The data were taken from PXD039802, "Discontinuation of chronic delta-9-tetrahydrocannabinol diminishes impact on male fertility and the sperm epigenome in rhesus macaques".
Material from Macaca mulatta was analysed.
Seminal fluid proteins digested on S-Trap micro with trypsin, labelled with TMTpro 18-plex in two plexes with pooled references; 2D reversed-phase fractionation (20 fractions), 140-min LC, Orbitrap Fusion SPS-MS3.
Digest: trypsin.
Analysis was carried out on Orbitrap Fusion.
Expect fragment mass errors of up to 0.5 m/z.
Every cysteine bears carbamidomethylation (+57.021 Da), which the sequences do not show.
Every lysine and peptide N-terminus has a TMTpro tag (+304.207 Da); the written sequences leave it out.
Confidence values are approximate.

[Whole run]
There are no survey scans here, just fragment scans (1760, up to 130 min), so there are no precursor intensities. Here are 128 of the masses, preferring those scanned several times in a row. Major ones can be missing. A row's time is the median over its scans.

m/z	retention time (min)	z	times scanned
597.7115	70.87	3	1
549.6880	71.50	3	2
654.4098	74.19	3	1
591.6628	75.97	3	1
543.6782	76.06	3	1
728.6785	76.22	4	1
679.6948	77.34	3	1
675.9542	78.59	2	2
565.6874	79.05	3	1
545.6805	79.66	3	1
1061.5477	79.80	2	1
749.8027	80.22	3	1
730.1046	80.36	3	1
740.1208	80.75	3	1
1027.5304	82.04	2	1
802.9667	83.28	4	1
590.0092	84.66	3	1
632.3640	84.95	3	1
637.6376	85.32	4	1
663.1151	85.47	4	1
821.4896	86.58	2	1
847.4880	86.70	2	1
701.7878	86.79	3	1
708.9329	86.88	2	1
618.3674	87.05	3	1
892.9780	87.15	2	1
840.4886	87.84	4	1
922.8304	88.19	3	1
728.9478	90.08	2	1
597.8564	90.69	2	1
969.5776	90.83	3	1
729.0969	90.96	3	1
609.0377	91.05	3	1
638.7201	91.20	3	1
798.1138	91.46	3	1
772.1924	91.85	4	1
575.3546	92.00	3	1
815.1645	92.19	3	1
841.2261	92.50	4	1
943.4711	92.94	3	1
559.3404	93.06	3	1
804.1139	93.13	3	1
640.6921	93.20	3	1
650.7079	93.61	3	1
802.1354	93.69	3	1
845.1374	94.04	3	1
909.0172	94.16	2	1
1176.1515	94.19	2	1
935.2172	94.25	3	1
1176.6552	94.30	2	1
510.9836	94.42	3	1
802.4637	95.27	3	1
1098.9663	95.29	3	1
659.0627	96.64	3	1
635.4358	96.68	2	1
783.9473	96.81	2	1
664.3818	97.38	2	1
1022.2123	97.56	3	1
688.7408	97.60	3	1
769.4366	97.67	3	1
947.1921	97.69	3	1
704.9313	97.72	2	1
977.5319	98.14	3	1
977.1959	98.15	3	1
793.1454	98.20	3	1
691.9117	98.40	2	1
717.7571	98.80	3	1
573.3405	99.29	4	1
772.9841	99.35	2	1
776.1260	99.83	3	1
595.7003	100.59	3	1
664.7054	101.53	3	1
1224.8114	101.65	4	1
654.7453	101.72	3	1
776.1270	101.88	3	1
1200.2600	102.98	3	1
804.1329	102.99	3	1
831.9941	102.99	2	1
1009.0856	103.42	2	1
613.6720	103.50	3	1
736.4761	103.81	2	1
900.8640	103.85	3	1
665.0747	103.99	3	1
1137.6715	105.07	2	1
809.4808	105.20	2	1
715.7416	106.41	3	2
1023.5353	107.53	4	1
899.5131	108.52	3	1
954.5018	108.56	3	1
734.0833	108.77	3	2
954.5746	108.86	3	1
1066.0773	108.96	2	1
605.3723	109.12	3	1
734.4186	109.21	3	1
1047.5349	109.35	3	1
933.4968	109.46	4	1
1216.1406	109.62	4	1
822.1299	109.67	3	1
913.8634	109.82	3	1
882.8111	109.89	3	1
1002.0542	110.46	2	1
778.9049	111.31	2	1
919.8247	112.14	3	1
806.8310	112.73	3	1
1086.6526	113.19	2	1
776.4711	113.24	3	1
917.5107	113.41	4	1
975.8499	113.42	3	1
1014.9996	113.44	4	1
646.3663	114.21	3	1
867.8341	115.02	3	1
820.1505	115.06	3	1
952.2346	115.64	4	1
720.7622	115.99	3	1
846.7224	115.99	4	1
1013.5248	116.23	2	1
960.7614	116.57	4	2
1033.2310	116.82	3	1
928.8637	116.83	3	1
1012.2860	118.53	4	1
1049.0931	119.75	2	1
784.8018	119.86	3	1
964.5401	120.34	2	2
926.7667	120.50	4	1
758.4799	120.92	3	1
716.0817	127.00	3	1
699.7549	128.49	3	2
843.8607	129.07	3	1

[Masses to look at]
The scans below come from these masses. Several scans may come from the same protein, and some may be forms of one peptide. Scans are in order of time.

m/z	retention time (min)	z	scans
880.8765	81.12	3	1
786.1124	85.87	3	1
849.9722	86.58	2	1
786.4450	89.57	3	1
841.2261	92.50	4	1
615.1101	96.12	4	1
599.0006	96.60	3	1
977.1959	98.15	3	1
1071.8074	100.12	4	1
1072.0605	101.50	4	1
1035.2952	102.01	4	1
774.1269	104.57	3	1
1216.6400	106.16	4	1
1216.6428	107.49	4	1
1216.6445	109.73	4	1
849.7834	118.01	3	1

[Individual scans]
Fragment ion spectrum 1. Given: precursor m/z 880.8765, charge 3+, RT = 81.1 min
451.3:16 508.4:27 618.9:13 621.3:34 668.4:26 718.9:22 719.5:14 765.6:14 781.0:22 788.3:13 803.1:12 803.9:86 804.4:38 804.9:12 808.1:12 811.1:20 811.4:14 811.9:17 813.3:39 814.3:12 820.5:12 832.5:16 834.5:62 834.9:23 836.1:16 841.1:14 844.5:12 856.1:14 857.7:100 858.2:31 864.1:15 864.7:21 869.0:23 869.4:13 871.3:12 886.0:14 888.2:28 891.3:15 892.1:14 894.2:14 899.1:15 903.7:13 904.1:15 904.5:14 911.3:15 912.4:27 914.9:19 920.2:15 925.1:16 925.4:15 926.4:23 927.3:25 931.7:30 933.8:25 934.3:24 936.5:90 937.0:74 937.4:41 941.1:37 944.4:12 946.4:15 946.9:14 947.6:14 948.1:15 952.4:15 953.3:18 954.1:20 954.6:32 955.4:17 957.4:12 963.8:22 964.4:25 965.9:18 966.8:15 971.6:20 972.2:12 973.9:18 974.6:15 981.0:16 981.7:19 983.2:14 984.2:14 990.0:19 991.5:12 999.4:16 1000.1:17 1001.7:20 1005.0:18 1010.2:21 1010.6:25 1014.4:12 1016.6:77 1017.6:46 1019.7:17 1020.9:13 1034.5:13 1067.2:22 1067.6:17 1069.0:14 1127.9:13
Plausible peptides:
1. KEVTVAVTSTPNAILGK	98%
From: Protein-glutamine gamma-glutamyltransferase 4 (TGM4, A0A5F8AHV0)
What each peak is:
451.3	y1
508.4	y2
621.3	y3
718.9	b8(2+)
813.3	b10(2+)
888.2	y15(2+)
954.1	b13(2+)
1010.6	b14(2+)
1016.6	y7
1017.6	y7 M+1
1067.2	b15(2+)

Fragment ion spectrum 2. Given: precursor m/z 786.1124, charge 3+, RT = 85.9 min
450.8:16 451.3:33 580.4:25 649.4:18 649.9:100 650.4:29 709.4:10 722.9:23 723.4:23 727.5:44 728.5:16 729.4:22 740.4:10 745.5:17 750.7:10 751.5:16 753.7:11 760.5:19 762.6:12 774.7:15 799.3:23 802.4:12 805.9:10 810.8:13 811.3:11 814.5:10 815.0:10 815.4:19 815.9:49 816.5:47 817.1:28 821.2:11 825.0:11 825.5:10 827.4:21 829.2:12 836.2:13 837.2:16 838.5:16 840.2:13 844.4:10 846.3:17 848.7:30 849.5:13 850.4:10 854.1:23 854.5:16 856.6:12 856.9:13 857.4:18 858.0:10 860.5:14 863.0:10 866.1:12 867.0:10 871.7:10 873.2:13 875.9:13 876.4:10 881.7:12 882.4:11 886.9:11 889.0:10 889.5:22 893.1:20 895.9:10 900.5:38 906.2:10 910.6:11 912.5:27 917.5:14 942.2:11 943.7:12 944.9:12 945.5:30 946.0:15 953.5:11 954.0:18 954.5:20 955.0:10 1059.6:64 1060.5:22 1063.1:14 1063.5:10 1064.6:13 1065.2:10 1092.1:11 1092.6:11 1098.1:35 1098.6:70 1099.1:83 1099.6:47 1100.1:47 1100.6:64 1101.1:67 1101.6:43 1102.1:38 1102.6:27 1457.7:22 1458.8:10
Plausible peptides:
1. YKPWNFGQFEK	90%
From: Protein-glutamine gamma-glutamyltransferase 4 (TGM4, A0A5F8AHV0)
What each peak is:
450.8	b2(2+)
451.3	y1
580.4	y2
649.4	b5(2+)
709.4	y3-H2O
722.9	b6(2+)
727.5	y3
728.5	y3 M+1
751.5	b7(2+)
815.9	b8(2+)
889.0	b9(2+)
900.5	b2
912.5	y5
953.5	b10(2+)
1059.6	y6
1060.5	y6 M+1

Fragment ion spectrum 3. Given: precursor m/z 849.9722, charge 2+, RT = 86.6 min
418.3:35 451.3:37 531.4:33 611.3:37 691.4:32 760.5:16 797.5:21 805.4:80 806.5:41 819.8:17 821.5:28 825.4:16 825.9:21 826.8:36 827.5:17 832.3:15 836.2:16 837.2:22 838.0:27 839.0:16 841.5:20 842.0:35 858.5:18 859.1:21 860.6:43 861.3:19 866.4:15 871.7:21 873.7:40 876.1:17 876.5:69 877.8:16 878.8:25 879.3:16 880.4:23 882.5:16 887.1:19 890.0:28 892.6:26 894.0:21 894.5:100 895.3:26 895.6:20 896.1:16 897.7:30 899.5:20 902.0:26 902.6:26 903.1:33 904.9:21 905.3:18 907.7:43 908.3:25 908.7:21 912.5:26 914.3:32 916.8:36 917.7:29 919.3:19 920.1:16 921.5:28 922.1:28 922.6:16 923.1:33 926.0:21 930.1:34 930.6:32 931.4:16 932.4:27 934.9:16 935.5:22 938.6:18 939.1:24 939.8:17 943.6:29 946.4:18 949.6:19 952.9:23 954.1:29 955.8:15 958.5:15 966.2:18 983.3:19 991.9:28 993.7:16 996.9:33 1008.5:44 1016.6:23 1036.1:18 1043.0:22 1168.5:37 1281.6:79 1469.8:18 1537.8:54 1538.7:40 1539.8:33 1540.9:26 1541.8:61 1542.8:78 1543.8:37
Plausible peptides:
1. LLCNPWCK	99%
From: Protein-glutamine gamma-glutamyltransferase 4 (TGM4, A0A5F8AHV0)
What each peak is:
418.3	b1
451.3	y1
531.4	b2
611.3	y2
691.4	b3
797.5	y3
805.4	b4
806.5	b4 M+1
894.5	y4
895.3	y4 M+1
902.6	b5
1008.5	y5
1168.5	y6
1281.6	y7

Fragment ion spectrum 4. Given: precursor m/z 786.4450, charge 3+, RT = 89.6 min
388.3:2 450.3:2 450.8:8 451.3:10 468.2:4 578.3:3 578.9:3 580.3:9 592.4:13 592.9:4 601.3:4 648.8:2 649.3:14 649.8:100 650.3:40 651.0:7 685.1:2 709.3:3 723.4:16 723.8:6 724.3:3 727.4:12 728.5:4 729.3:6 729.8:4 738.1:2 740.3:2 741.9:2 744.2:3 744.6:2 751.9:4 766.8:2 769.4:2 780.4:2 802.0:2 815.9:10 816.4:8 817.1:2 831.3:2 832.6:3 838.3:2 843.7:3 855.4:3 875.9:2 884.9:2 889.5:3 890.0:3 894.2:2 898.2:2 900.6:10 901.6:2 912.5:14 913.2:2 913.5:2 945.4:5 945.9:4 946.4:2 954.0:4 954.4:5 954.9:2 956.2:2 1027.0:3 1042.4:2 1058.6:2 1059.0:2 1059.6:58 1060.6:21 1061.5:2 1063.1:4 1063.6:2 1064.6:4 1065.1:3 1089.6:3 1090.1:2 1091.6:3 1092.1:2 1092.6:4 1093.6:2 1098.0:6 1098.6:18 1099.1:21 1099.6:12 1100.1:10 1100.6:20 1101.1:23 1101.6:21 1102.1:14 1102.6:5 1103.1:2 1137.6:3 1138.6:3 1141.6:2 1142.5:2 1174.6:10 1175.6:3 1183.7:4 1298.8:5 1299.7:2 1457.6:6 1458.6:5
Relative to scan 2, this peptide measures about 1.00 Da heavier. Shared peaks include that scan's b6(2+), b7(2+), b8(2+), y1, y2, y3, y5 and y6.
Plausible peptides:
1. YKPWN[Deamidated]FGQFEK	99%
From: Protein-glutamine gamma-glutamyltransferase 4 (TGM4, A0A5F8AHV0)
What each peak is:
450.8	b2(2+)
451.3	y1
468.2	b1
580.3	y2
592.4	b4(2+)
649.8	b5(2+)
723.4	b6(2+)
727.4	y3
728.5	y3 M+1
729.3	y9(2+)
751.9	b7(2+)
815.9	b8(2+)
855.4	y4
889.5	b9(2+)
900.6	b2
901.6	b2 M+1
912.5	y5
954.0	b10(2+)
1059.6	y6
1060.6	y6 M+1
1174.6	y7
1175.6	y7 M+1
1183.7	b4
1298.8	b5
1299.7	b5 M+1
1457.6	y9
1458.6	y9 M+1

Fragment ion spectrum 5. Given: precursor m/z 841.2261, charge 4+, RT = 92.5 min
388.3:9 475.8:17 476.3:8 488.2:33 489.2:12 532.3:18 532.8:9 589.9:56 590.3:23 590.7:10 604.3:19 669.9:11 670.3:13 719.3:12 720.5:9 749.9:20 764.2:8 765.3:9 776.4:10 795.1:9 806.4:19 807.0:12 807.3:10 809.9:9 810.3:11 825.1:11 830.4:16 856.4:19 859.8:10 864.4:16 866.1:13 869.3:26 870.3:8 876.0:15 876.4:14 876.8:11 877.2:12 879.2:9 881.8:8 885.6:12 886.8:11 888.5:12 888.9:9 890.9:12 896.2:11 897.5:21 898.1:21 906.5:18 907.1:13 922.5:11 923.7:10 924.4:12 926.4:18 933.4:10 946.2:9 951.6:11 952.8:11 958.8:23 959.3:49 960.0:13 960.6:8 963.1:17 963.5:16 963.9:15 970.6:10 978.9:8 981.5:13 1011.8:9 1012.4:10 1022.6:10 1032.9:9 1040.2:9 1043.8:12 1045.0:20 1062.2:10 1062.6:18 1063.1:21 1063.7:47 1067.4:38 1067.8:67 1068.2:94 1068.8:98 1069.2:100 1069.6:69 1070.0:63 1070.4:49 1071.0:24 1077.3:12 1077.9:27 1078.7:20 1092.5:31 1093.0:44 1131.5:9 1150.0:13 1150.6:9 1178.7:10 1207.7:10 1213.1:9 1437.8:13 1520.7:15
Plausible peptides:
1. KNVLDCCISLLTESSLKPTDR	99%
From: Protein-glutamine gamma-glutamyltransferase 4 (TGM4, A0A5F8AHV0)
What each peak is:
488.2	y4
489.2	y4 M+1
589.9	b5(2+)
719.3	y10(2+)
806.4	b8(2+)
876.0	y13(2+) or y20(3+)
906.5	b10(2+)
959.3	b17(3+)
963.1	b11(2+)
1063.7	b4
1069.2	b13-H2O(2+)
1093.0	y16(2+)
1150.0	y17(2+)
1178.7	b5
1207.7	y8
1437.8	y10 or b17(2+)

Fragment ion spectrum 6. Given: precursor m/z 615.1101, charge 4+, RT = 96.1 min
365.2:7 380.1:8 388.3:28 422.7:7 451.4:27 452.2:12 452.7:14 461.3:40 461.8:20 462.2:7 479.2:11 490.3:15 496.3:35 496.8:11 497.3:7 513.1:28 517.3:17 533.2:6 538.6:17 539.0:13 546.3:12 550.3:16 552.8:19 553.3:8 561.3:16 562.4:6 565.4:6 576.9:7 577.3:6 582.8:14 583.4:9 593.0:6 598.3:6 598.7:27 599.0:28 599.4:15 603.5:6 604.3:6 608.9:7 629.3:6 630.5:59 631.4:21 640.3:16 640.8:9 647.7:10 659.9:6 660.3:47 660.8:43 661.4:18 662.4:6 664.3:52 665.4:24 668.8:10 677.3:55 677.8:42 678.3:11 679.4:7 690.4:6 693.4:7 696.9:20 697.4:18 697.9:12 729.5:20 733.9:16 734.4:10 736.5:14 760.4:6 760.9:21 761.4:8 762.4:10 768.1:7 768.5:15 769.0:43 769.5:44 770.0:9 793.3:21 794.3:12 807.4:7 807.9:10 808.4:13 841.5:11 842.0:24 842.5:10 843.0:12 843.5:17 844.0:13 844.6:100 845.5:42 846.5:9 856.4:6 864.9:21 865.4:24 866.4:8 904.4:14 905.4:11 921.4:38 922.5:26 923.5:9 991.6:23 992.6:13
Plausible peptides:
1. VLLVDFLKQENAVSHH	99%
From: Protein-glutamine gamma-glutamyltransferase 4 (TGM4, A0A5F8AHV0)
What each peak is:
380.1	y3
461.3	y8(2+)
479.2	y4
517.3	b2
550.3	y5
630.5	b3
631.4	b3 M+1
664.3	y6
665.4	y6 M+1
677.3	y9(2+)
729.5	b4
733.9	y10(2+)
769.5	b8(2+)
793.3	y7
794.3	y7 M+1
807.4	y11(2+)
844.6	b5
845.5	b5 M+1
921.4	y8
922.5	y8 M+1
991.6	b6
992.6	b6 M+1

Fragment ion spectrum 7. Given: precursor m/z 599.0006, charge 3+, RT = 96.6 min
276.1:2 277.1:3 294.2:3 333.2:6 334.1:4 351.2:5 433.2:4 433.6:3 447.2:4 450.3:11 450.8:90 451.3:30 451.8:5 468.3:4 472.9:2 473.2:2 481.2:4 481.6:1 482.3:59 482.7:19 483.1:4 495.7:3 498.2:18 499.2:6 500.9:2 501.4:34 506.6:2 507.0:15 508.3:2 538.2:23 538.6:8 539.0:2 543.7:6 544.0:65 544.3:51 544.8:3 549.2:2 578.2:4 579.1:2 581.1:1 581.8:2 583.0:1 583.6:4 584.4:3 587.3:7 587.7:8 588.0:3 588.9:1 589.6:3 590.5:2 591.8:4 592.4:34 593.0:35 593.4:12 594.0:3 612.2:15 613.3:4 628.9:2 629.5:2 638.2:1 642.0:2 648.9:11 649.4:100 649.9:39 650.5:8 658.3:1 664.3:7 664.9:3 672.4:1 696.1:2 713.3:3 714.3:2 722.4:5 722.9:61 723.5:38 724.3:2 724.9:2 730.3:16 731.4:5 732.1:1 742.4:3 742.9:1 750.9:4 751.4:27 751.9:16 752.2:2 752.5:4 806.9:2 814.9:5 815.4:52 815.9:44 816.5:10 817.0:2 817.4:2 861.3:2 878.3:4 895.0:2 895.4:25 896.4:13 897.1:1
Relative to scan 2, the neutral mass is about 561.34 Da lighter. Shared peaks include that scan's b2(2+), b5(2+), b6(2+) and b7(2+). Moved by the same mass: scan 2's y5 to 351.2 (y3 here), y6 to 498.2 (y4 here).
Plausible peptides:
1. YKPWNFGQF	99%
From: Protein-glutamine gamma-glutamyltransferase 4 (TGM4, A0A5F8AHV0)
What each peak is:
294.2	y2
351.2	y3
450.8	b2(2+)
468.3	b1
498.2	y4
592.4	b4(2+)
612.2	y5
613.3	y5 M+1
649.4	b5(2+)
722.9	b6(2+)
751.4	b7(2+)
815.4	b8(2+)
895.4	y7
896.4	y7 M+1

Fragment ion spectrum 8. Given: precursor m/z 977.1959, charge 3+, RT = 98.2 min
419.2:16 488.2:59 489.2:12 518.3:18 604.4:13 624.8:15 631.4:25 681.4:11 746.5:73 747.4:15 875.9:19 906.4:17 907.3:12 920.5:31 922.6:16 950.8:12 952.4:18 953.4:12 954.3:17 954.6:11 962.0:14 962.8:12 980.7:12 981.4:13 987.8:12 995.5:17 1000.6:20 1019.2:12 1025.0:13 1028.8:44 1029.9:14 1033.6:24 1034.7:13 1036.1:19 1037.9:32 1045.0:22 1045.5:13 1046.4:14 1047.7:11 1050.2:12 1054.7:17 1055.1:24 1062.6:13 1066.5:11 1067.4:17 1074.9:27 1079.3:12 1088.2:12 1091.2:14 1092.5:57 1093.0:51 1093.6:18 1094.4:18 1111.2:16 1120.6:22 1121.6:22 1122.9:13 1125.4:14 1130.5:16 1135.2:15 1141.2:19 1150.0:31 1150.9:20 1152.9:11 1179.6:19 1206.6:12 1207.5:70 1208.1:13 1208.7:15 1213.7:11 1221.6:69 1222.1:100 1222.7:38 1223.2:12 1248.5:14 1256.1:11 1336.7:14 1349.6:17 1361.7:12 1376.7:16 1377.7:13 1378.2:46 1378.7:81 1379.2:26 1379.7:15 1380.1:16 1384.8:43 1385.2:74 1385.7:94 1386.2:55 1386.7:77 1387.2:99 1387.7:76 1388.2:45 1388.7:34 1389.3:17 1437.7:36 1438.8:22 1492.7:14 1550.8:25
Compared with scan 5, this peptide measures about 432.31 Da lighter. The peaks in common include scan 5's y4 and y17(2+). Shifted by that mass: scan 5's b4 to 631.4 (b3 here), b5 to 746.5 (b4 here).
Plausible peptides:
1. NVLDCCISLLTESSLKPTDR	99%
From: Protein-glutamine gamma-glutamyltransferase 4 (TGM4, A0A5F8AHV0)
What each peak is:
419.2	b1
488.2	y4
489.2	y4 M+1
518.3	b2
604.4	y8(2+)
631.4	b3
746.5	b4
747.4	b4 M+1
875.9	y13(2+)
906.4	b5
907.3	b5 M+1
920.5	y5
1033.6	y6
1034.7	y6 M+1
1066.5	b6
1092.5	y16(2+)
1120.6	y7
1150.0	y17(2+)
1179.6	b7
1206.6	y18(2+)
1222.1	b16(2+)
1336.7	y9
1361.7	b9-H2O
1378.7	b19(2+)
1437.7	y10
1438.8	y10 M+1
1492.7	b10
1550.8	y11

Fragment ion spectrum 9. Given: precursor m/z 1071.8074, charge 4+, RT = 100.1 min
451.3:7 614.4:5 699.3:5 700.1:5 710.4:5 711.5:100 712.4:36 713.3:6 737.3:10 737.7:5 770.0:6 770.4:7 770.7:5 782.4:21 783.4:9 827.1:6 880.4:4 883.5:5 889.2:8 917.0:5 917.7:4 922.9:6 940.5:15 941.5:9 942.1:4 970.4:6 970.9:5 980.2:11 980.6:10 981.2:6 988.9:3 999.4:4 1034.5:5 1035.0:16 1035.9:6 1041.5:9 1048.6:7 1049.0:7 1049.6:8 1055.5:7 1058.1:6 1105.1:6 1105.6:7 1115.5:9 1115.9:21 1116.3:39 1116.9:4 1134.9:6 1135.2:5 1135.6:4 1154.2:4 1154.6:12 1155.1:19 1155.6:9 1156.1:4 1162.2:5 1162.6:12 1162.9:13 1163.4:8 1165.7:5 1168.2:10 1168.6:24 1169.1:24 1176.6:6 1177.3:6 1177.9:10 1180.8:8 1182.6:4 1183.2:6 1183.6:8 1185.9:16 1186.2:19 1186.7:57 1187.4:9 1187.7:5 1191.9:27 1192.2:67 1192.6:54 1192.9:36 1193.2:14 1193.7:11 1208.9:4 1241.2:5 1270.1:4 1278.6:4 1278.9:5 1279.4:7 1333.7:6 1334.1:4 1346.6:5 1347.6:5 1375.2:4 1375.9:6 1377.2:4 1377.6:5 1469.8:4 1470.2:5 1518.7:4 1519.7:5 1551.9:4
Plausible peptides:
1. AMSAMIHFEKGQGVLVGNWTGDYQDGTAPYK	99%
From: Protein-glutamine gamma-glutamyltransferase 4 (TGM4, A0A5F8AHV0)
What each peak is:
451.3	y1
614.4	y2
711.5	y3
712.4	y3 M+1
737.3	b15(3+)
782.4	y4
783.4	y4 M+1
883.5	y5
940.5	y6
941.5	y6 M+1
980.2	b22(3+) or y15-H2O(2+)
1048.6	b14(2+)
1055.5	y7
1105.1	b15(2+)
1115.9	b25(3+)
1155.1	b16(2+)
1168.6	b27(3+)
1183.2	b17(2+)
1183.6	y8
1192.2	b28(3+)
1346.6	y9
1347.6	y9 M+1
1469.8	b22(2+)
1518.7	y11
1519.7	y11 M+1

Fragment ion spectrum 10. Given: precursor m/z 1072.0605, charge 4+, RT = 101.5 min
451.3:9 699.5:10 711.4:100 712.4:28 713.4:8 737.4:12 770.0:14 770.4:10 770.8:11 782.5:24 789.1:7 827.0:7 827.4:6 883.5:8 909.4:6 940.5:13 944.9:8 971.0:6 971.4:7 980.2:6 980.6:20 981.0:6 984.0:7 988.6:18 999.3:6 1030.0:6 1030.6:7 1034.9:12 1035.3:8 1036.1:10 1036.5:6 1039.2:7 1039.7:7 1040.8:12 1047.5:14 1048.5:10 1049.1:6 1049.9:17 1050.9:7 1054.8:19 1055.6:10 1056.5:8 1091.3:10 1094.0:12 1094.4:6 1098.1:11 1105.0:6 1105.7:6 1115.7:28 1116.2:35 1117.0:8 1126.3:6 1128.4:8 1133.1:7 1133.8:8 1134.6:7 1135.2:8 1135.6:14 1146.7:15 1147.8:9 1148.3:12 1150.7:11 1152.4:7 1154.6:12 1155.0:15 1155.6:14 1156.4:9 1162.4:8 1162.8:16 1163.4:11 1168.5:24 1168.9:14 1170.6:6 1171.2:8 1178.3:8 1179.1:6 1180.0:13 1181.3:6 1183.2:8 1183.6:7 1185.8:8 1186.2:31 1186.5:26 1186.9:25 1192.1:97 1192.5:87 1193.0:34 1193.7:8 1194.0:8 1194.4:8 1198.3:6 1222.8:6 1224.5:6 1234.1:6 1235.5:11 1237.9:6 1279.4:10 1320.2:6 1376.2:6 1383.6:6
Plausible peptides:
1. AMSAMIHFEKGQGVLVGNWTGDYQDGTAPYK picked at isotope +1	80%
From: Protein-glutamine gamma-glutamyltransferase 4 (TGM4, A0A5F8AHV0), if the peptide is right
What each peak is:
451.3	y1
711.4	y3
712.4	y3 M+1
737.4	b15(3+)
770.4	b16(3+)
782.5	y4
883.5	y5
909.4	b6
940.5	y6
1155.0	b16(2+)
1168.5	b27(3+)
1183.2	b17(2+)
1183.6	y8
1192.1	b28(3+)

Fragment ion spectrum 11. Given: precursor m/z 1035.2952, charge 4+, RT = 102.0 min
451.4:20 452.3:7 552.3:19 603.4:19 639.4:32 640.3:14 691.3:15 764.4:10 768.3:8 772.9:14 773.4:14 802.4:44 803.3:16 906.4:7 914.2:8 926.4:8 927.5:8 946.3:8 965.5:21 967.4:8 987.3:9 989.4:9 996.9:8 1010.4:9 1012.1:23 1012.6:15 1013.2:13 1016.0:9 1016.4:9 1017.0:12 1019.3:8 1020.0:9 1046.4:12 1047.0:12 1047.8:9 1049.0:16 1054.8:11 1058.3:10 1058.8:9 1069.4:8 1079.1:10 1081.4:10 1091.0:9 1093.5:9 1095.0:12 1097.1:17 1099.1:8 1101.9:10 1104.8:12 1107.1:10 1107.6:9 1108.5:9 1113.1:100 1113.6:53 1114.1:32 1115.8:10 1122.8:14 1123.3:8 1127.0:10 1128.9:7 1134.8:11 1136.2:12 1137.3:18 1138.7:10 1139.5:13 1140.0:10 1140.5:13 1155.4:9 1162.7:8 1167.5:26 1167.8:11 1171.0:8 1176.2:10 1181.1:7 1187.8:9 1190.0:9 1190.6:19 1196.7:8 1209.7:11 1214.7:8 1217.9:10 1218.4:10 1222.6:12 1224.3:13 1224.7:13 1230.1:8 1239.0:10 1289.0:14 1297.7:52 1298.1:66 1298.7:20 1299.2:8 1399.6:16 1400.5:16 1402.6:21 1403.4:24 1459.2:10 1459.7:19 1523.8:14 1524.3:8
Plausible peptides:
1. WTGDYQDGTAPYKWTGSAPILQQYYSTK	99%
From: Protein-glutamine gamma-glutamyltransferase 4 (TGM4, A0A5F8AHV0)
What each peak is:
451.4	y1
452.3	y1 M+1
552.3	y2
639.4	y3
640.3	y3 M+1
764.4	b4
772.9	y10(2+)
802.4	y4
803.3	y4 M+1
965.5	y5
1093.5	y6
1139.5	b14(2+)
1181.1	b15-H2O(2+)
1190.0	b15(2+)
1298.1	b18(2+)
1399.6	b10
1400.5	b10 M+1
1402.6	b20(2+)
1459.7	b21(2+)

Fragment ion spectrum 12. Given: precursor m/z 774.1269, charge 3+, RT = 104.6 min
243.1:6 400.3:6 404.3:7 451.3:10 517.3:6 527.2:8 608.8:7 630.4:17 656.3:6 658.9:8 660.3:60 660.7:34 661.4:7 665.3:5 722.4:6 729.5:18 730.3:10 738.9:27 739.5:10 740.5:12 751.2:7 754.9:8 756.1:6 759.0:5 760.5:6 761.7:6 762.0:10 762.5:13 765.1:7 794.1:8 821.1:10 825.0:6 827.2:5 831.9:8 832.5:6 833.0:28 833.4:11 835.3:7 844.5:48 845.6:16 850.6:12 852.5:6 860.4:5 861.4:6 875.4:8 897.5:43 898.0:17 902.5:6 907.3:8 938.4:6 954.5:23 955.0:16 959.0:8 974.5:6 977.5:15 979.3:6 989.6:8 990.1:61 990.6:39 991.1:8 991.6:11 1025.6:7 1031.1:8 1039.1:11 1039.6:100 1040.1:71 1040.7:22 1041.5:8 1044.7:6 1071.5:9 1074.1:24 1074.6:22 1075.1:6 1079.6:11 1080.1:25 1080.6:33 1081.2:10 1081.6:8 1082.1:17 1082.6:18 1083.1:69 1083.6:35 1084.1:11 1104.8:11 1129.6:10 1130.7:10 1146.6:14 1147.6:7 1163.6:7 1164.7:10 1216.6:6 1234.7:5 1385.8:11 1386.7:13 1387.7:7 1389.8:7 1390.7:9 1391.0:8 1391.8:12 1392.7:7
Against scan 6, this peptide measures about 137.05 Da lighter. Recurring here: scan 6's b2, b3, b4 and b5. Shifted by that mass, divided by the ion's charge: that scan's y3 to 243.1 (y2 here), y6 to 527.2 (y5 here), y7 to 656.3 (y6 here), y9(2+) to 608.8 (y8(2+) here), y10(2+) to 665.3 (y9(2+) here).
Plausible peptides:
1. VLLVDFLKQENAVSH	99%
From: Protein-glutamine gamma-glutamyltransferase 4 (TGM4, A0A5F8AHV0)
What each peak is:
243.1	y2
404.3	b1
517.3	b2
527.2	y5
608.8	y8(2+)
630.4	b3
656.3	y6
665.3	y9(2+)
729.5	b4
730.3	b4 M+1
738.9	y10(2+)
833.0	b9(2+)
844.5	b5
845.6	b5 M+1
897.5	b10(2+)
902.5	y13(2+)
954.5	b11(2+)
959.0	y14(2+)
990.1	b12(2+)
1039.6	b13(2+)
1083.1	b14(2+)
1104.8	b7
1216.6	y8

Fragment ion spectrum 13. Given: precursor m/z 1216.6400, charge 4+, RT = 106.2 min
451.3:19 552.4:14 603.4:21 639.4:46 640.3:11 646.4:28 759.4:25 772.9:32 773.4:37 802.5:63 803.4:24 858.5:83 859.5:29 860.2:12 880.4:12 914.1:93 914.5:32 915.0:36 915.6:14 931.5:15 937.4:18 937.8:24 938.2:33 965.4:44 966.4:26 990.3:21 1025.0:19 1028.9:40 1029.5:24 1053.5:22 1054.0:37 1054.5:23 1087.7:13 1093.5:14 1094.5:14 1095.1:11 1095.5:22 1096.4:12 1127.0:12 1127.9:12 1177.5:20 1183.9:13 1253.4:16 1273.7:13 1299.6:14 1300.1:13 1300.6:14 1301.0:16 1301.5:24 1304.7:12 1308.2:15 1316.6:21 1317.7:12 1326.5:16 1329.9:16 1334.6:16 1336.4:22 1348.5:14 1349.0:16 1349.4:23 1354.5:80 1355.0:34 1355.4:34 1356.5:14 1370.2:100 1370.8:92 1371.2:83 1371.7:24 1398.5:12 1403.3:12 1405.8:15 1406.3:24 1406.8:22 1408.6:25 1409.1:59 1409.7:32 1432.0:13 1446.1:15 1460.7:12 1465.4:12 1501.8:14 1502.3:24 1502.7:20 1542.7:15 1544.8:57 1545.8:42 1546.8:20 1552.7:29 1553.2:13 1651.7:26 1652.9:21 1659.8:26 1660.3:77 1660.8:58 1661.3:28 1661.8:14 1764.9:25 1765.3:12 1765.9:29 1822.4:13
Plausible peptides:
1. GQGVLVGNWTGDYQ[Deamidated]DGTAPYKWTGSAPILQQYYSTK	35%
2. GQGVLVGNWTGDYQDGTAPYKWTGSAPILQQYYSTK picked at isotope +1	25%
3. GQGVLVGN[Deamidated]WTGDYQDGTAPYKWTGSAPILQQYYSTK	10%
From: Protein-glutamine gamma-glutamyltransferase 4 (TGM4, A0A5F8AHV0), if the peptide is right
What each peak is (first sequence):
451.3	y1
552.4	y2
639.4	y3
640.3	y3 M+1
646.4	b4
759.4	b5
772.9	y10(2+)
802.5	y4
803.4	y4 M+1
858.5	b6
859.5	b6 M+1
914.1	y18(3+)
937.8	y19(3+)
965.4	y5
966.4	y5 M+1
1028.9	y22(3+)
1029.5	b8
1054.0	b18-H2O(2+)
1093.5	y6
1316.6	b10 or y8-H2O
1334.6	y8
1370.2	y18(2+)
1405.8	y19(2+)
1409.1	b21(2+)
1502.3	b22(2+)
1544.8	y10
1545.8	y10 M+1
1552.7	b23(2+)
1660.3	b26(2+)
1765.3	b28(2+) or y26-H2O(2+)
1822.4	b29(2+)

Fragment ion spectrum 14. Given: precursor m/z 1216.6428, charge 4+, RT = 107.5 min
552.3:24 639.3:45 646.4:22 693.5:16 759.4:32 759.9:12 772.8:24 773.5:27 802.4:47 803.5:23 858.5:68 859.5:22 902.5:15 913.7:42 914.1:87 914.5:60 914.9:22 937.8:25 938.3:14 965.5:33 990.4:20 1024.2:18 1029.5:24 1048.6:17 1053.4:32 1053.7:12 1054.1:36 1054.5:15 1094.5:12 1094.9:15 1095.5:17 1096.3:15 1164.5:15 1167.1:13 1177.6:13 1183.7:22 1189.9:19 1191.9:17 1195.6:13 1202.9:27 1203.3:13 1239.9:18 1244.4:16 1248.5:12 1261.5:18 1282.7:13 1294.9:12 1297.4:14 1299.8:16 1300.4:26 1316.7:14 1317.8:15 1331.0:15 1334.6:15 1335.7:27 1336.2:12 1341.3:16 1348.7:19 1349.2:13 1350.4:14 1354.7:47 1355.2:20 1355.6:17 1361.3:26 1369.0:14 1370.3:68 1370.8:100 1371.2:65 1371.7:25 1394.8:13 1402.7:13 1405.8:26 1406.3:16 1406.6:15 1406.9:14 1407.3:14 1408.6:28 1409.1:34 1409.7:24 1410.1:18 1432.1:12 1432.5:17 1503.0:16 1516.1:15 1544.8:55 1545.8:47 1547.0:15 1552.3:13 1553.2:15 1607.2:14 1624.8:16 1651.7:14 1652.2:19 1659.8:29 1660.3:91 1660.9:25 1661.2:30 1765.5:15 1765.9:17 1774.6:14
Plausible peptides:
1. GQGVLVGNWTGDYQDGTAPYKWTGSAPILQQYYSTK picked at isotope +1	50%
2. GQGVLVGNWTGDYQDGTAPYKWTGSAPILQQ[Deamidated]YYSTK	30%
From: Protein-glutamine gamma-glutamyltransferase 4 (TGM4, A0A5F8AHV0), if the peptide is right
What each peak is (first sequence):
552.3	y2
639.3	y3
646.4	b4
759.4	b5
802.4	y4
803.5	y4 M+1
858.5	b6
859.5	b6 M+1
914.1	y18(3+)
965.5	y5
1024.2	y15(2+)
1053.4	b18-H2O(2+)
1316.7	b10 or y8-H2O
1334.6	y8
1370.3	y18(2+)
1405.8	y19(2+)
1409.1	b21(2+)
1544.8	y10
1545.8	y10 M+1
1552.3	b23(2+)
1660.3	b26(2+)

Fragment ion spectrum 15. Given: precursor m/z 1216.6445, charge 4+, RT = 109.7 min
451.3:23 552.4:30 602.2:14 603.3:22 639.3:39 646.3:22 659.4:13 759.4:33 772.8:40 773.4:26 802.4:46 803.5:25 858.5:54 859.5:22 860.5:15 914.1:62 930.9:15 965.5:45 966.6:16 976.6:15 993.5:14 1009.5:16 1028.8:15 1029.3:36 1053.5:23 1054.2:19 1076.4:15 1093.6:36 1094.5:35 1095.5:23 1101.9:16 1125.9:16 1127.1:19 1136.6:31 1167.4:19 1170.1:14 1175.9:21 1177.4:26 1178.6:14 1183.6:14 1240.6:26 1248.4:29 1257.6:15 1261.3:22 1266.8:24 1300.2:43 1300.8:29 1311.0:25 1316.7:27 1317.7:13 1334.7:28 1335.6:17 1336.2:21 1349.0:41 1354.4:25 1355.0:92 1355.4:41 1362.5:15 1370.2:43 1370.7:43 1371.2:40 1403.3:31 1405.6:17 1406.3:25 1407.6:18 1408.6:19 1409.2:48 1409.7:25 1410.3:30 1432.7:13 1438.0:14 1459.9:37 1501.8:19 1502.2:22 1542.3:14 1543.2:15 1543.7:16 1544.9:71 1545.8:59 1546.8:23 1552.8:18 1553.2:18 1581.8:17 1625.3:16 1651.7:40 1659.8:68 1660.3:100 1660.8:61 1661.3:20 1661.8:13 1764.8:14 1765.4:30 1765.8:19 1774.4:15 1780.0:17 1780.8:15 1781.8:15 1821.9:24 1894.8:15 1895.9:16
Plausible peptides:
1. GQGVLVGNWTGDYQDGTAPYKWTGSAPILQQYYSTK picked at isotope +1	65%
2. GQGVLVGNWTGDYQ[Deamidated]DGTAPYKWTGSAPILQQYYSTK	15%
3. GQGVLVGN[Deamidated]WTGDYQDGTAPYKWTGSAPILQQYYSTK	15%
From: Protein-glutamine gamma-glutamyltransferase 4 (TGM4, A0A5F8AHV0)
What each peak is (first sequence):
451.3	y1
552.4	y2
639.3	y3
646.3	b4
759.4	b5
802.4	y4
803.5	y4 M+1
858.5	b6
859.5	b6 M+1
914.1	y18(3+)
930.9	y14(2+)
965.5	y5
966.6	y5 M+1
1028.8	y22(3+)
1053.5	b18-H2O(2+)
1093.6	y6
1125.9	y24(3+)
1316.7	b10 or y8-H2O
1334.7	y8
1335.6	y8 M+1
1370.7	y18(2+)
1405.6	y19(2+)
1409.2	b21(2+)
1502.2	b22(2+)
1542.3	y22(2+)
1543.2	b23-H2O(2+)
1544.9	y10
1545.8	y10 M+1
1552.8	b23(2+)
1651.7	b13
1660.3	b26(2+)
1764.8	b28(2+) or y26-H2O(2+)
1780.0	b14
1780.8	b14 M+1
1821.9	b29(2+)
1894.8	b15
1895.9	b15 M+1

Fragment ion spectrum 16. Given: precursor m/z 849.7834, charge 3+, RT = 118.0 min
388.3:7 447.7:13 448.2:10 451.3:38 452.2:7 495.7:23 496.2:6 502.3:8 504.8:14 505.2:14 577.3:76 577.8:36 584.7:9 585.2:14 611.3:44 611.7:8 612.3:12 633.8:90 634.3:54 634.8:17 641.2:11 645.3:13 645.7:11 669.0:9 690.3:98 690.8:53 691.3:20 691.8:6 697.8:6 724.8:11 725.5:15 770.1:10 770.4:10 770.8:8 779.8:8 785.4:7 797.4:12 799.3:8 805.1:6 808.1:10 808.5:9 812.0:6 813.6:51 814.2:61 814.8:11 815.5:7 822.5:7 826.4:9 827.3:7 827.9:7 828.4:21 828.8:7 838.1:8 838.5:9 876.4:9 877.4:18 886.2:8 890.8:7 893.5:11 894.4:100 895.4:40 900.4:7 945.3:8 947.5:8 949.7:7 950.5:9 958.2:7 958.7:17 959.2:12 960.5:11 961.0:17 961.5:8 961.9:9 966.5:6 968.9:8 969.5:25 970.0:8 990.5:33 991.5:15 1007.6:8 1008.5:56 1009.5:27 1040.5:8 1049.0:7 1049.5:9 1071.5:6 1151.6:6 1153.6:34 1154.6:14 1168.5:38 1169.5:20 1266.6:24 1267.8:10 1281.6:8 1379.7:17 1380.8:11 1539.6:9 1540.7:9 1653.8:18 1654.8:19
Compared with scan 3, the neutral mass is about 848.40 Da heavier. Shared peaks include that scan's y1, y2, y3, y4, y5, y6 and y7. Shifted by that mass: that scan's b1 to 1266.6 (b8 here), b2 to 1379.7 (b9 here), b4 to 1653.8 (b11 here).
Plausible peptides:
1. SEENILYLLCNPWCK	99%
From: Protein-glutamine gamma-glutamyltransferase 4 (TGM4, A0A5F8AHV0)
What each peak is:
447.7	y4(2+)
451.3	y1
452.2	y1 M+1
504.8	y5(2+)
577.3	b7(2+)
584.7	y6(2+)
611.3	y2
633.8	b8(2+)
641.2	y7(2+)
690.3	b9(2+)
697.8	y8(2+)
770.4	b10(2+)
779.8	y9(2+)
797.4	y3
876.4	y4-H2O or b12(2+)
877.4	b5
894.4	y4
895.4	y4 M+1
949.7	y12(2+)
969.5	b13(2+)
990.5	b6
1008.5	y5
1009.5	y5 M+1
1049.5	b14(2+)
1151.6	y6-NH3
1153.6	b7
1154.6	b7 M+1
1168.5	y6
1169.5	y6 M+1
1266.6	b8
1267.8	b8 M+1
1281.6	y7
1379.7	b9
1380.8	b9 M+1
1653.8	b11
1654.8	b11 M+1

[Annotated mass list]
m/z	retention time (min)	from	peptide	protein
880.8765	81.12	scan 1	KEVTVAVTSTPNAILGK	TGM4
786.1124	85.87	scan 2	YKPWNFGQFEK	TGM4
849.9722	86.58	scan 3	LLCNPWCK	TGM4
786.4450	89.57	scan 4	YKPWN[Deamidated]FGQFEK	TGM4
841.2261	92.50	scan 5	KNVLDCCISLLTESSLKPTDR	TGM4
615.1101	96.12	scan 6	VLLVDFLKQENAVSHH	TGM4
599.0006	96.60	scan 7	YKPWNFGQF	TGM4
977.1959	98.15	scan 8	NVLDCCISLLTESSLKPTDR	TGM4
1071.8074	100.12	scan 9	AMSAMIHFEKGQGVLVGNWTGDYQDGTAPYK	TGM4
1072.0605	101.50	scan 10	AMSAMIHFEKGQGVLVGNWTGDYQDGTAPYK picked at isotope +1 (uncertain)	TGM4, if the peptide is right
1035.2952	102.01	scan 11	WTGDYQDGTAPYKWTGSAPILQQYYSTK	TGM4
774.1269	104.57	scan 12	VLLVDFLKQENAVSH	TGM4
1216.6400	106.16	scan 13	GQGVLVGNWTGDYQ[Deamidated]DGTAPYKWTGSAPILQQYYSTK (only a guess)	TGM4, if the peptide is right
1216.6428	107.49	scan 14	GQGVLVGNWTGDYQDGTAPYKWTGSAPILQQYYSTK picked at isotope +1 (only a guess)	TGM4, if the peptide is right
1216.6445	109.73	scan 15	GQGVLVGNWTGDYQDGTAPYKWTGSAPILQQYYSTK picked at isotope +1 (uncertain)	TGM4
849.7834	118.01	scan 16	SEENILYLLCNPWCK	TGM4

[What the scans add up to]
- Scans 1, 2, 3, 4, 5, 6, 7, 8, 9, 11, 12, 15 and 16: 12 peptides of Protein-glutamine gamma-glutamyltransferase 4 (TGM4, A0A5F8AHV0). These scans cover residues 10-25, 99-115, 129-143, 176-206 and 215-260 of its 684 residues. Scans 10, 13 and 14 may belong here too.